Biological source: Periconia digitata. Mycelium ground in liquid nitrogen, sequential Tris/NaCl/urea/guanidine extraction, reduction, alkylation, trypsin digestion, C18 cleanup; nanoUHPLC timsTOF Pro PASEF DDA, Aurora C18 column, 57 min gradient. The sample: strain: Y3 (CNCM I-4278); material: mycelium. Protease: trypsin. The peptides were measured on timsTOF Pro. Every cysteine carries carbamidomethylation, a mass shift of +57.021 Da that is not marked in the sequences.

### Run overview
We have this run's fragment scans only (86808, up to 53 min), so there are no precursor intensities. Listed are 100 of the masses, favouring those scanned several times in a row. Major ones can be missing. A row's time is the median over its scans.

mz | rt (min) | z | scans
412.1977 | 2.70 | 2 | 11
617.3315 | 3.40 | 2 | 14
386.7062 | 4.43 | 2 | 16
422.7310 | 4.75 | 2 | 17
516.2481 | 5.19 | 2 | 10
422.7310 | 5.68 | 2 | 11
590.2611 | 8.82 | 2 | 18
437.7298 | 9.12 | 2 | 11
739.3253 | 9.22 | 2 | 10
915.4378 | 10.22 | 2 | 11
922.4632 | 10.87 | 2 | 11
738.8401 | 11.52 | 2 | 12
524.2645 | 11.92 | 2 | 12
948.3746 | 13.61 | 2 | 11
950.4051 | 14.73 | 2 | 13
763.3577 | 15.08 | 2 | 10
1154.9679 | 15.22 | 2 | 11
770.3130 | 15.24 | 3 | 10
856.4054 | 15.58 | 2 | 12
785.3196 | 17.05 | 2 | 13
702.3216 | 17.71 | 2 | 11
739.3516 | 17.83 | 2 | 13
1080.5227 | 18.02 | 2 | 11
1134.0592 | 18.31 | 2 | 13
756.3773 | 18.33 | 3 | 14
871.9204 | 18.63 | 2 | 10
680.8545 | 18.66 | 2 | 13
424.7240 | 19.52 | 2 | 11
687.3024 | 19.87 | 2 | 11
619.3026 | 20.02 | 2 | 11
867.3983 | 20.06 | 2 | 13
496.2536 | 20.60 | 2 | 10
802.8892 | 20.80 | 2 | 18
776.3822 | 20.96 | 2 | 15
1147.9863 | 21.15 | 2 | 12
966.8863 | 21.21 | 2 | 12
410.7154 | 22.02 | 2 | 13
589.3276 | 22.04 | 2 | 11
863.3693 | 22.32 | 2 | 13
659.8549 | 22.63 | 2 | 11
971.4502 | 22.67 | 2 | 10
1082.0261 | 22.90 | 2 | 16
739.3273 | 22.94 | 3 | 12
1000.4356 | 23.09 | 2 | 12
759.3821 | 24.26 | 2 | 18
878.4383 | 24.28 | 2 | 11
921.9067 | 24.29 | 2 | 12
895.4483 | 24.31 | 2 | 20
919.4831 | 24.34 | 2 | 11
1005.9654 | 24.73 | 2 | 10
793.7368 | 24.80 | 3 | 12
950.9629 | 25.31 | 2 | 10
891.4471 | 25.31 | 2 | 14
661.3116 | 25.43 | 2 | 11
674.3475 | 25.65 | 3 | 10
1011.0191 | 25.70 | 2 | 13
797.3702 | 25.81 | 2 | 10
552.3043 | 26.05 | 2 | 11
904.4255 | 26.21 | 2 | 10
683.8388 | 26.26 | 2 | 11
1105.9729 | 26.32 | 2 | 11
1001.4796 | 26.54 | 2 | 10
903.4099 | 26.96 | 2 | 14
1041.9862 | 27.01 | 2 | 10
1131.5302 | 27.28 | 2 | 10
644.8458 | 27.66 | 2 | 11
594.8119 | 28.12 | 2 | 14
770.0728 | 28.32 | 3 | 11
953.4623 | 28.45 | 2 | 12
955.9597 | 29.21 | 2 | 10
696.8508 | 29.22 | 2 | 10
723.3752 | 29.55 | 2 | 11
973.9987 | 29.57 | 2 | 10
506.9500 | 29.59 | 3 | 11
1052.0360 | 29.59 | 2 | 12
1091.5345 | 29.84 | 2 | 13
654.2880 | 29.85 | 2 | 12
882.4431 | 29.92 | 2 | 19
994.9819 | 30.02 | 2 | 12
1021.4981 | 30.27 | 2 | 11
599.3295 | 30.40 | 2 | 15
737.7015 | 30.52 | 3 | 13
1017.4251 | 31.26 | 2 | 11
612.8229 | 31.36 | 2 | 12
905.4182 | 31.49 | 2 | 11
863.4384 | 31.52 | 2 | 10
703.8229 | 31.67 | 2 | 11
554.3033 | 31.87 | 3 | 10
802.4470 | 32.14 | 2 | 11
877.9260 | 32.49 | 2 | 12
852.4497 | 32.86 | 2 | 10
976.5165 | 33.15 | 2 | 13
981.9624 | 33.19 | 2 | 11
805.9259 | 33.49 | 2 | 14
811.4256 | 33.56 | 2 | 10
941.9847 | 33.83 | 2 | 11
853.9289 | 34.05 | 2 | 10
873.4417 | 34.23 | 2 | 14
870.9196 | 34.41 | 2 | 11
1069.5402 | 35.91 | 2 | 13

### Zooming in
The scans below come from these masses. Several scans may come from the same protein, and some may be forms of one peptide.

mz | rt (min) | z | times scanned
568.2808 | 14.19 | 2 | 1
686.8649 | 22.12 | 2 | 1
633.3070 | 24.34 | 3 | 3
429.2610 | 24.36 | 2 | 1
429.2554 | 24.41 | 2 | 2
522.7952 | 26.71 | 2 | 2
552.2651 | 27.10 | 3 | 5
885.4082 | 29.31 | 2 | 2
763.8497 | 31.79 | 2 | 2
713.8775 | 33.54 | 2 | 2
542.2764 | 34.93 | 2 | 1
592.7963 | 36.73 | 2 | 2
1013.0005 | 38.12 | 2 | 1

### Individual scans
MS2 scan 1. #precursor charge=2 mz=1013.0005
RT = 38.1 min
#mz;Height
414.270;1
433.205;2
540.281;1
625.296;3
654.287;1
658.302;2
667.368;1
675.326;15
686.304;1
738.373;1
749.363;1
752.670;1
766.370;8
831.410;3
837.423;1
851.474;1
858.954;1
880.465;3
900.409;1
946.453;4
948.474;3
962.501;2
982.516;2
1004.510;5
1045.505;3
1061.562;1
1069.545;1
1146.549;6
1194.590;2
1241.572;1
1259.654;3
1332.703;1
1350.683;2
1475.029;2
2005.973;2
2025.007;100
Best match: FDGLGYILTVDGVPESTNK
Posterior probability: 90%
Alternative assignments: none in contention
Matched peaks: 433.205 b4, 658.302 y6-NH3, 675.326 y6, 738.373 a7, 766.370 b7, 831.410 y8, 946.453 y9, 962.501 b9-H2O, 1045.505 y10, 1061.562 b10-H2O, 1146.549 y11, 1194.590 b11, 1259.654 y12, 1350.683 b13, 2025.007 precursor

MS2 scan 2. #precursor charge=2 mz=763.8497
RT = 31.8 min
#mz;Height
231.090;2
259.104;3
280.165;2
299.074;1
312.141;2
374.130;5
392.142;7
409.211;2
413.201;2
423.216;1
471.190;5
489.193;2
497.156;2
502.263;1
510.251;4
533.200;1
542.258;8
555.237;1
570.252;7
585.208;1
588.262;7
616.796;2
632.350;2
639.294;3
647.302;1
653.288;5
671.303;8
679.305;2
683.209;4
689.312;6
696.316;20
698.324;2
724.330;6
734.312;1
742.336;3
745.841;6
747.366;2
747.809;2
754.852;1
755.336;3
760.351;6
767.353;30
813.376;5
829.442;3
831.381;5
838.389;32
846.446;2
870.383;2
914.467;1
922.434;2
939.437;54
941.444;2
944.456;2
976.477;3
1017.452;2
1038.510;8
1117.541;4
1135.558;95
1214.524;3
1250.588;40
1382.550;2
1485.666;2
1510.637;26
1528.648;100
Best match: EFDPVTAAGETFDK
Posterior probability: 99%
Alternative assignments: none in contention
Matched peaks: 259.104 b2-H2O, 374.130 b3-H2O, 392.142 b3, 409.211 y3, 413.201 internal DPVT, 471.190 b4-H2O, 489.193 b4, 510.251 y4, 570.252 b5-H2O, 588.262 b5, 616.796 y12-H2O^2, 639.294 y5, 671.303 b6-H2O, 689.312 b6, 696.316 y6, 742.336 b7-H2O, 754.852 precursor-H2O^2, 755.336 precursor-NH3^2, 760.351 b7, 767.353 y7, 813.376 b8-H2O, 831.381 b8, 838.389 y8, 870.383 b9-H2O, 939.437 y9, 1017.452 b10, 1038.510 y10, 1117.541 y11-H2O, 1135.558 y11, 1250.588 y12

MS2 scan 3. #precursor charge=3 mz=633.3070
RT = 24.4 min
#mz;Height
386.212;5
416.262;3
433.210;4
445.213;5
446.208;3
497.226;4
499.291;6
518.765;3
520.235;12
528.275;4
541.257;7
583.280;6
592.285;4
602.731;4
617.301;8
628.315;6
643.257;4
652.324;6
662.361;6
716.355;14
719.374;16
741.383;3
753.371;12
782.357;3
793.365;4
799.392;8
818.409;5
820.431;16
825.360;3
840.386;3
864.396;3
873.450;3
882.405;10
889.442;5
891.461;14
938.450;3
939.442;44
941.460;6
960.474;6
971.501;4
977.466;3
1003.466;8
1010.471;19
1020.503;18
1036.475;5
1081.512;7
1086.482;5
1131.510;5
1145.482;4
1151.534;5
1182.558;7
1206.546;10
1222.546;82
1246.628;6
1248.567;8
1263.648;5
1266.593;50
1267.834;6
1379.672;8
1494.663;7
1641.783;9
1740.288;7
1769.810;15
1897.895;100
Best match: KEFDPVTAAGETFDKDK
Posterior probability: 99%
Alternative assignments: none in contention
Matched peaks: 497.226 y9-NH3^2, 520.235 b4, 541.257 y10^2, 652.324 y5, 716.355 b6, 753.371 y6, 799.392 b7-H2O, 864.396 y7-H2O, 882.405 y7, 939.442 y8, 941.460 b9-H2O, 1010.471 y9, 1081.512 y10, 1182.558 y11, 1769.810 y16, 1897.895 precursor
Probable co-eluting peptide: LMEATGYLPNR/2 at m/z 632.81, with 386.212 y3, 499.291 y4, 662.361 y5, 719.374 y6, 891.461 y8, 1020.503 y9, 1151.534 y10

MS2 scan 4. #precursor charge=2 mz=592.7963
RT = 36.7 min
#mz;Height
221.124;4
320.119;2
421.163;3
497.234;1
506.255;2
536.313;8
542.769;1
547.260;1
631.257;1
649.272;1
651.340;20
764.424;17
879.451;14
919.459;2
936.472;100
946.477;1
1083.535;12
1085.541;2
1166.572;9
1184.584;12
Best match: TFGDLDTFLR
Posterior probability: 99%
Alternative assignments: none in contention
Matched peaks: 221.124 a2, 320.119 internal FGD, 421.163 b4, 536.313 y4, 631.257 b6-H2O, 649.272 b6, 651.340 y5, 764.424 y6, 879.451 y7, 936.472 y8, 1083.535 y9, 1184.584 precursor

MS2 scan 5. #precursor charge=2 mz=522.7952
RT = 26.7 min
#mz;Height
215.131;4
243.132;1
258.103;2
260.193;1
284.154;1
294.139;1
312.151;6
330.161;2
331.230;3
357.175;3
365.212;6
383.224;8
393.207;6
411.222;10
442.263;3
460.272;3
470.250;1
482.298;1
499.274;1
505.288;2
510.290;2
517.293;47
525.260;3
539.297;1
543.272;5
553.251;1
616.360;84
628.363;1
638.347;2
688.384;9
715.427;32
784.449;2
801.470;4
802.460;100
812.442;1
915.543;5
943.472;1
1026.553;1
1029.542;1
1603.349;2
Best match: ELSVVGEALK
Posterior probability: 99%
Alternative assignments: none in contention
Matched peaks: 243.132 b2, 260.193 y2, 312.151 b3-H2O, 330.161 b3, 331.230 y3, 357.175 internal VGEA, 411.222 b4-H2O, 442.263 y4-H2O, 460.272 y4, 510.290 b5-H2O, 517.293 y5, 616.360 y6, 715.427 y7, 784.449 y8-H2O, 802.460 y8, 915.543 y9

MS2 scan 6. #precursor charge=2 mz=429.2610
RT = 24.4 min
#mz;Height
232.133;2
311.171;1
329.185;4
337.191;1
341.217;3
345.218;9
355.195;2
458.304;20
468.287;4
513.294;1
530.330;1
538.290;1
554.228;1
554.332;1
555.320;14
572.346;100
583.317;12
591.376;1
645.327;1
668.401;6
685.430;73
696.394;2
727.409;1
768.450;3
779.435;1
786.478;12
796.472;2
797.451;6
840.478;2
Best match: ATINLLGR
Posterior probability: 98%
Alternative assignments: none in contention
Matched peaks: 341.217 internal INL, 345.218 y3, 458.304 y4, 513.294 b5, 555.320 y5-NH3, 572.346 y5, 668.401 y6-NH3, 685.430 y6, 786.478 y7

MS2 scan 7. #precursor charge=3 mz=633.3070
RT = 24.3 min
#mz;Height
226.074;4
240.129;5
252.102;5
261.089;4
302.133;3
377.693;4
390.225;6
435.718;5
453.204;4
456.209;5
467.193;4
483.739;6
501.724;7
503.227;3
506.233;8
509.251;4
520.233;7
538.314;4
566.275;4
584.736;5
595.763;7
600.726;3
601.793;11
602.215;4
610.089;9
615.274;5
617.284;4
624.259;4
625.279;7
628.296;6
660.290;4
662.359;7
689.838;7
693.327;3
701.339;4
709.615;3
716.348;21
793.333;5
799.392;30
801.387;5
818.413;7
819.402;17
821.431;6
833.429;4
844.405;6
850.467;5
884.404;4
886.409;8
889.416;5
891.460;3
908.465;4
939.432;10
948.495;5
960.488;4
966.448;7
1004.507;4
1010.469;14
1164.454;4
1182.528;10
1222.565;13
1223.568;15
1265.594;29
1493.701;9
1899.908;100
Same precursor as scan 3 and at about the same time. Shared peaks include scan 3's b4, b6, y8 and y9.
Best match: KEFDPVTAAGETFDKDK
Posterior probability: 90%
Alternative assignments: none in contention
Matched peaks: 240.129 b2-H2O, 390.225 y3, 435.718 b8-H2O^2, 520.233 b4, 615.274 b12-NH3^2, 617.284 b5, 689.838 y13^2, 716.348 b6, 799.392 b7-H2O, 939.432 y8, 1010.469 y9, 1493.701 y14

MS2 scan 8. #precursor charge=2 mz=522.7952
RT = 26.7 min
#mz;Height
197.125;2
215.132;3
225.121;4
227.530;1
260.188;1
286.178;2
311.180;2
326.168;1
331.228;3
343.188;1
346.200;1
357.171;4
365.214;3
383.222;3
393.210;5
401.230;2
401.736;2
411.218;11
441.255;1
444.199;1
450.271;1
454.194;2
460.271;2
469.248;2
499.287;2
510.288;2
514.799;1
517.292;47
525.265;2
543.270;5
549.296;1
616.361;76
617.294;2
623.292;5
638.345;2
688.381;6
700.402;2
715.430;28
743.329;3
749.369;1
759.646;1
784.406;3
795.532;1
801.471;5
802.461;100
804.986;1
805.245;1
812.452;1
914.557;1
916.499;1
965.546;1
Same precursor as scan 5 and at about the same time. Recurring here: scan 5's y3, y4, y5, y6, y7 and y8.
Best match: ELSVVGEALK
Posterior probability: 99%
Alternative assignments: none in contention
Matched peaks: 225.121 b2-H2O, 331.228 y3, 357.171 internal VGEA, 401.736 y8^2, 411.218 b4-H2O, 460.271 y4, 499.287 y5-H2O, 510.288 b5-H2O, 517.292 y5, 616.361 y6, 715.430 y7, 802.461 y8

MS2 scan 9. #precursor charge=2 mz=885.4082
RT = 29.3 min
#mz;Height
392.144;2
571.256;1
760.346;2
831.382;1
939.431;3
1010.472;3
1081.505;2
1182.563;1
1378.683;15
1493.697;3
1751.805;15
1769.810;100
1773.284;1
Against scan 3, the neutral mass is about 128.10 Da lighter. The peaks in common include scan 3's y8, y9, y10 and y11. Moved by the same mass: that scan's b4 to 392.144 (b3 here).
Best match: EFDPVTAAGETFDKDK
Posterior probability: 90%
Alternative assignments: none in contention
Matched peaks: 392.144 b3, 760.346 b7, 831.382 b8, 939.431 y8, 1010.472 y9, 1081.505 y10, 1182.563 y11, 1378.683 y13, 1493.697 y14, 1769.810 precursor

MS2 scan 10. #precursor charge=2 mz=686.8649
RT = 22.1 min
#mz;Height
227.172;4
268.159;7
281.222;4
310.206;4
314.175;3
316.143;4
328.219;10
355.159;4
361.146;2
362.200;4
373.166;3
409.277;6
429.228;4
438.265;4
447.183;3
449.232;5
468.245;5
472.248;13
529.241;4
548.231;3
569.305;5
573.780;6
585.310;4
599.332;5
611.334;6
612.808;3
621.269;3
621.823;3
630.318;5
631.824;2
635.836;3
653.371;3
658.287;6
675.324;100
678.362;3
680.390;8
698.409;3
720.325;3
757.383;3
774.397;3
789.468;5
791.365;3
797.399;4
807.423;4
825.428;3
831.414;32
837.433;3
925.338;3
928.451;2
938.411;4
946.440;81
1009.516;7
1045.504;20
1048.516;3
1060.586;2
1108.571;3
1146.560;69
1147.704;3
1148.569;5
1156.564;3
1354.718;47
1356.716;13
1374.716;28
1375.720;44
Against scan 1, this peptide measures about 652.27 Da lighter. Recurring here: that scan's y6, y8, y9, y10 and y11. Moved by the same mass: scan 1's b13 to 698.409 (b7 here).
Best match: ILTVDGVPESTNK
Posterior probability: 99%
Alternative assignments: none in contention
Matched peaks: 227.172 b2, 310.206 b3-H2O, 328.219 b3, 362.200 y3, 373.166 internal TVDG, 409.277 b4-H2O, 429.228 internal LTVD, 449.232 y4, 573.780 y11^2, 599.332 b6, 630.318 y12^2, 658.287 y6-NH3, 675.324 y6, 680.390 b7-H2O, 698.409 b7, 774.397 y7, 831.414 y8, 946.440 y9, 1045.504 y10, 1146.560 y11

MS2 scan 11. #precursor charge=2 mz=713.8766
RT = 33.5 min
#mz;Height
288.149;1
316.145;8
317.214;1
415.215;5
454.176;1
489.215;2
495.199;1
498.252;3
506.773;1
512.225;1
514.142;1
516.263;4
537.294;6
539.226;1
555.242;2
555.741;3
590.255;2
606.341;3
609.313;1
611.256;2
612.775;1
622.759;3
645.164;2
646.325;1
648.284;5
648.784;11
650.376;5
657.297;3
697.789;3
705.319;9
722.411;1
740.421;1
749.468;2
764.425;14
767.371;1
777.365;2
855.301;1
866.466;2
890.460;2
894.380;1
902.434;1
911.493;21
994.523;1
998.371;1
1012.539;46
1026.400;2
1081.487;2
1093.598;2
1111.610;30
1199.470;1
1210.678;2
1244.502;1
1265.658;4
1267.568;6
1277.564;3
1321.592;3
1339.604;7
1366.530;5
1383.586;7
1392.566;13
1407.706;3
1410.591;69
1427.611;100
Best match: TDVVTFNIYGAVK
Posterior probability: 99%
Alternative assignments: none in contention
Matched peaks: 288.149 a3, 316.145 b3, 317.214 y3, 415.215 b4, 498.252 b5-H2O, 506.773 y9^2, 516.263 b5, 537.294 y5, 650.376 y6, 764.425 y7, 777.365 b7, 890.460 b8, 911.493 y8, 994.523 y9-H2O, 1012.539 y9, 1093.598 y10-H2O, 1111.610 y10, 1210.678 y11

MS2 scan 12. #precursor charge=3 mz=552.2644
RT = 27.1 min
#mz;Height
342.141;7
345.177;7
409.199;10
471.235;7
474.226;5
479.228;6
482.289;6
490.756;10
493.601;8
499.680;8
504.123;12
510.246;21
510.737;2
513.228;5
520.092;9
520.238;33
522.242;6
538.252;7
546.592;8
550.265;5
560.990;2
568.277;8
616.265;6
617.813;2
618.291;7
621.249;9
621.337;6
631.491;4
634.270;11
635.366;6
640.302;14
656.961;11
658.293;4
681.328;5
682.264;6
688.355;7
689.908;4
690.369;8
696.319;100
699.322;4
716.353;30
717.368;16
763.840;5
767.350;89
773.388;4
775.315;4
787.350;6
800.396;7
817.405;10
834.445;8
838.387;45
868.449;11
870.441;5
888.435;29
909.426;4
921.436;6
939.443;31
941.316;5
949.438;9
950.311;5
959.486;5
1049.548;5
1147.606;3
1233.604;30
Against scan 2, the neutral mass is about 128.09 Da heavier. Recurring here: scan 2's y4, y6, y7, y8 and y9. Shifted by that mass: scan 2's b3 to 520.238 (b4 here), b5 to 716.353 (b6 here), b6 to 817.405 (b7 here), b7 to 888.435 (b8 here), b8 to 959.486 (b9 here).
Best match: KEFDPVTAAGETFDK
Posterior probability: 99%
Alternative assignments: none in contention
Matched peaks: 409.199 y3, 471.235 b9-H2O^2, 510.246 y4, 520.238 b4, 546.592 precursor-NH3^3, 568.277 y11^2, 696.319 y6, 699.322 y13^2, 716.353 b6, 763.840 y14^2, 767.350 y7, 800.396 b7-NH3, 817.405 b7, 838.387 y8, 870.441 b8-H2O, 888.435 b8, 921.436 y9-H2O, 939.443 y9, 959.486 b9

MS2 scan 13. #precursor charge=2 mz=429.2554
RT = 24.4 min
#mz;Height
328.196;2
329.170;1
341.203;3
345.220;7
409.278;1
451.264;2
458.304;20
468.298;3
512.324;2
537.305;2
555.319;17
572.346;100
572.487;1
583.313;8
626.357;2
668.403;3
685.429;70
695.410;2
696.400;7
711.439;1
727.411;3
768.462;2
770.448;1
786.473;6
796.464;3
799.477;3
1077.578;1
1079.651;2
The same precursor as scan 6 and at about the same time. The peaks in common include that scan's y3, y4, y5, y6 and y7.
Best match: ATINLLGR
Posterior probability: 90%
Alternative assignments: none in contention
Matched peaks: 328.196 y3-NH3, 345.220 y3, 458.304 y4, 555.319 y5-NH3, 572.346 y5, 668.403 y6-NH3, 685.429 y6, 768.462 y7-H2O, 786.473 y7

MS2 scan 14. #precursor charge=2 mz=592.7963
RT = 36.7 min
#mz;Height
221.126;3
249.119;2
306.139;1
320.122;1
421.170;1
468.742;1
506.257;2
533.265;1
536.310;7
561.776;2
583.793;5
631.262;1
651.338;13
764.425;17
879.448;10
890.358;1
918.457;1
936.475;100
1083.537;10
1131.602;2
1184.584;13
Same precursor as scan 4 and at about the same time. Shared peaks include that scan's b4, y4, y5, y6, y7, y8 and y9.
Best match: TFGDLDTFLR
Posterior probability: 99%
Alternative assignments: none in contention
Matched peaks: 221.126 a2, 249.119 b2, 306.139 b3, 320.122 internal FGD, 421.170 b4, 468.742 y8^2, 533.265 y9-H2O^2, 536.310 y4, 583.793 precursor-H2O^2, 631.262 b6-H2O, 651.338 y5, 764.425 y6, 879.448 y7, 918.457 y8-H2O, 936.475 y8, 1083.537 y9, 1184.584 precursor

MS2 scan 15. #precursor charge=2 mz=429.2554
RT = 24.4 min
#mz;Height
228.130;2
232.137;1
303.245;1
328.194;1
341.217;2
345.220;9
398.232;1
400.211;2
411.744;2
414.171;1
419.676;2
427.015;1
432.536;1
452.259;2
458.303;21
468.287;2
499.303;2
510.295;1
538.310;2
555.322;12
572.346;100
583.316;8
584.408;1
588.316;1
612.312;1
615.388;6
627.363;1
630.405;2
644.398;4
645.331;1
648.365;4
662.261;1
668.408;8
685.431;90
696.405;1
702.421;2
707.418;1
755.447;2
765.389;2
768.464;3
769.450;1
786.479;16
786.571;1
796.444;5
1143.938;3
Same precursor as scan 13 and at about the same time. Shared peaks include that scan's y3, y4, y5, y6 and y7.
Best match: ATINLLGR
Posterior probability: 90%
Alternative assignments: none in contention
Matched peaks: 228.130 internal IN, 232.137 y2, 328.194 y3-NH3, 341.217 internal INL, 345.220 y3, 400.211 b4, 458.303 y4, 555.322 y5-NH3, 572.346 y5, 668.408 y6-NH3, 685.431 y6, 768.464 y7-H2O, 769.450 y7-NH3, 786.479 y7

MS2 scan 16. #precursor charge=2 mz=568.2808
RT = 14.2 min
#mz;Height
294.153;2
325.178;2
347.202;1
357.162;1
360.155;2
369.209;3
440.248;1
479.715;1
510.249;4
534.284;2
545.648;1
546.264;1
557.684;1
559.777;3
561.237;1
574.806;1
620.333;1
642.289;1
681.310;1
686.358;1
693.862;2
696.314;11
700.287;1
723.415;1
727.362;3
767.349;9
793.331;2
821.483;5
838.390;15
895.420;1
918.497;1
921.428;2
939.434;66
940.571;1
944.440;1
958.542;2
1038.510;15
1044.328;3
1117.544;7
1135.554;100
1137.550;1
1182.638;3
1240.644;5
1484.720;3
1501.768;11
Against scan 2, this peptide measures about 391.14 Da lighter. Recurring here: that scan's y4, y6, y7, y8, y9 and y10. Shifted by that mass: scan 2's b7 to 369.209 (b4 here), b8 to 440.248 (b5 here).
Best match: PVTAAGETFDK
Posterior probability: 99%
Alternative assignments: none in contention
Matched peaks: 369.209 b4, 440.248 b5, 510.249 y4, 559.777 precursor-NH3^2, 696.314 y6, 727.362 b8, 767.349 y7, 838.390 y8, 921.428 y9-H2O, 939.434 y9, 1038.510 y10, 1135.554 precursor

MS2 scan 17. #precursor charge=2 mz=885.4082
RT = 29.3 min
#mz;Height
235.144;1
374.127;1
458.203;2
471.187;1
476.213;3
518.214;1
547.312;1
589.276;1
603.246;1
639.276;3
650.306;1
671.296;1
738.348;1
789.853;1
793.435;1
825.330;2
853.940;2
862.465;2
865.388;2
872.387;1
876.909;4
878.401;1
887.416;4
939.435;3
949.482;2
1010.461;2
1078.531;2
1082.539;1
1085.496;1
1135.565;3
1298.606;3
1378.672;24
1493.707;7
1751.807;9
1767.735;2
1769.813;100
Same precursor as scan 9 and at about the same time. The peaks in common include that scan's y8, y9, y13 and y14.
Best match: EFDPVTAAGETFDKDK
Posterior probability: 90%
Alternative assignments: none in contention
Matched peaks: 471.187 b4-H2O, 671.296 b6-H2O, 738.348 y14-H2O^2, 865.388 y7-NH3, 876.909 precursor-NH3^2, 939.435 y8, 1010.461 y9, 1378.672 y13, 1493.707 y14, 1769.813 precursor

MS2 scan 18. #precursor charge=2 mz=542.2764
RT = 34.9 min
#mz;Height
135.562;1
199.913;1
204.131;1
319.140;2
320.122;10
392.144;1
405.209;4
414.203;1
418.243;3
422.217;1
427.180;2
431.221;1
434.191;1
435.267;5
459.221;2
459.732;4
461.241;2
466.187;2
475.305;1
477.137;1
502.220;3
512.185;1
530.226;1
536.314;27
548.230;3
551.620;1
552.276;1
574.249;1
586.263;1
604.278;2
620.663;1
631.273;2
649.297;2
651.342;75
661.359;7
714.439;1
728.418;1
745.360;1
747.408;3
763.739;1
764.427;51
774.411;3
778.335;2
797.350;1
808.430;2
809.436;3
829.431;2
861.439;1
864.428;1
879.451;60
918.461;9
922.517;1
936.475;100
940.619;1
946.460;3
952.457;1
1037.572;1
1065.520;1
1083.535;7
Compared with scan 4, the neutral mass is about 101.04 Da lighter. The peaks in common include that scan's y4, y5, y6, y7 and y8. Shifted by that mass: scan 4's b4 to 320.122 (b3 here), b6 to 548.230 (b5 here).
Best match: FGDLDTFLR
Posterior probability: 99%
Alternative assignments: none in contention
Matched peaks: 320.122 b3, 418.243 y3-NH3, 431.221 y7-H2O^2, 435.267 y3, 459.732 y8-H2O^2, 530.226 b5-H2O, 536.314 y4, 548.230 b5, 631.273 b6-H2O, 651.342 y5, 747.408 y6-NH3, 764.427 y6, 778.335 b7-H2O, 861.439 y7-H2O, 879.451 y7, 918.461 y8-H2O, 936.475 y8, 1083.535 precursor

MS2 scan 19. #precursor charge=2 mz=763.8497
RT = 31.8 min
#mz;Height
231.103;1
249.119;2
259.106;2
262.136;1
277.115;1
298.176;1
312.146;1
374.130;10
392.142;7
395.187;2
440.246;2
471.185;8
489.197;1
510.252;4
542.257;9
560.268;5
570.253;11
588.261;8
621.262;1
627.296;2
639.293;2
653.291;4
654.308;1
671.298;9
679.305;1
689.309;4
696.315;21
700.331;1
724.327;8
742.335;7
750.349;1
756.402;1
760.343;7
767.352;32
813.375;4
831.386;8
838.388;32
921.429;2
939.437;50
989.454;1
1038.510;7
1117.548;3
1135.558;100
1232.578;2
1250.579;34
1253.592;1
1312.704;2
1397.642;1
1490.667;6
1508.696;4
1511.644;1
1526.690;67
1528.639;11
Same precursor as scan 2 and at about the same time. The peaks in common include that scan's y5, y6, y7, y8, y9, y10, y11 and y12.
Best match: EFDPVTAAGETFDK
Posterior probability: 99%
Alternative assignments: none in contention
Matched peaks: 249.119 a2, 259.106 b2-H2O, 262.136 y2, 277.115 b2, 298.176 internal PVT, 374.130 b3-H2O, 392.142 b3, 440.246 internal PVTAA, 471.185 b4-H2O, 489.197 b4, 510.252 y4, 560.268 a5, 570.253 b5-H2O, 588.261 b5, 639.293 y5, 671.298 b6-H2O, 689.309 b6, 696.315 y6, 742.335 b7-H2O, 760.343 b7, 767.352 y7, 813.375 b8-H2O, 831.386 b8, 838.388 y8, 921.429 y9-H2O, 939.437 y9, 1038.510 y10, 1117.548 y11-H2O, 1135.558 y11, 1232.578 y12-H2O, 1250.579 y12, 1397.642 y13, 1526.690 precursor

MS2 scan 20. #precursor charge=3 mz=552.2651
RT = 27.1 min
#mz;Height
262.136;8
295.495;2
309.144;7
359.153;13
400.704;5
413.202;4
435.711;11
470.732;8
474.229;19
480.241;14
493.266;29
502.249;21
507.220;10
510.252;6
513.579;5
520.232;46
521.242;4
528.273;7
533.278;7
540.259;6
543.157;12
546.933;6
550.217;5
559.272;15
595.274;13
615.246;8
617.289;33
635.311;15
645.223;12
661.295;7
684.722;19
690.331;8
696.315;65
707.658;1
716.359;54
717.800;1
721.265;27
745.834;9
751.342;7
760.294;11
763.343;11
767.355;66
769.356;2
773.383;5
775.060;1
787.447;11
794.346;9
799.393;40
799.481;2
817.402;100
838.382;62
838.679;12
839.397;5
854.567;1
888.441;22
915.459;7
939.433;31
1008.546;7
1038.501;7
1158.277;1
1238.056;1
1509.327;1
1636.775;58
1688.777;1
The same precursor as scan 12 and at about the same time. Recurring here: that scan's b6, b7, b8, y4, y6, y7, y8 and y9.
Best match: KEFDPVTAAGETFDK
Posterior probability: 99%
Alternative assignments: none in contention
Matched peaks: 262.136 y2, 309.144 b5^2, 359.153 internal AGET, 413.202 internal DPVT, 435.711 b8-H2O^2, 480.241 b9^2, 510.252 y4, 520.232 b4, 559.272 y11-H2O^2, 617.289 b5, 690.331 y13-H2O^2, 696.315 y6, 716.359 b6, 745.834 b14-H2O^2, 767.355 y7, 799.393 b7-H2O, 817.402 b7, 838.382 y8, 888.441 b8, 939.433 y9, 1038.501 y10

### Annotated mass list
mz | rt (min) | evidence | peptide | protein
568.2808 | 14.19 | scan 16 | PVTAAGETFDK | Phosphatidylinositol transfer protein SFH5 (A0A9W4UQR0)
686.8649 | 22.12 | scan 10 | ILTVDGVPESTNK | Phosphatidylinositol transfer protein SFH5 (A0A9W4UQR0)
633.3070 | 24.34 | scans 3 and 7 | KEFDPVTAAGETFDKDK | Phosphatidylinositol transfer protein SFH5 (A0A9W4UQR0)
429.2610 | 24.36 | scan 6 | ATINLLGR | Phosphatidylinositol transfer protein SFH5 (A0A9W4UQR0)
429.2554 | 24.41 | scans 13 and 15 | ATINLLGR | Phosphatidylinositol transfer protein SFH5 (A0A9W4UQR0)
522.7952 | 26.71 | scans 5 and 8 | ELSVVGEALK | Phosphatidylinositol transfer protein SFH5 (A0A9W4UQR0)
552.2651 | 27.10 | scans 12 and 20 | KEFDPVTAAGETFDK | Phosphatidylinositol transfer protein SFH5 (A0A9W4UQR0)
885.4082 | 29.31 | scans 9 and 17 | EFDPVTAAGETFDKDK | Phosphatidylinositol transfer protein SFH5 (A0A9W4UQR0)
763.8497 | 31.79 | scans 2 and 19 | EFDPVTAAGETFDK | Phosphatidylinositol transfer protein SFH5 (A0A9W4UQR0)
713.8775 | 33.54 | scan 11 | TDVVTFNIYGAVK | Phosphatidylinositol transfer protein SFH5 (A0A9W4UQR0)
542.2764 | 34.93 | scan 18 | FGDLDTFLR | Phosphatidylinositol transfer protein SFH5 (A0A9W4UQR0)
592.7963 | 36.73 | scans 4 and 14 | TFGDLDTFLR | Phosphatidylinositol transfer protein SFH5 (A0A9W4UQR0)
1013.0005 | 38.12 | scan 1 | FDGLGYILTVDGVPESTNK | Phosphatidylinositol transfer protein SFH5 (A0A9W4UQR0)

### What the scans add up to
- Scans 1, 2, 3, 4, 5, 6, 7, 8, 9, 10, 11, 12, 13, 14, 15, 16, 17, 18, 19 and 20: 12 peptides of Phosphatidylinositol transfer protein SFH5 (PDIGIT_LOCUS13756, A0A9W4UQR0). These scans cover residues 171-219, 224-233, 291-298 and 362-371 of its 377 residues.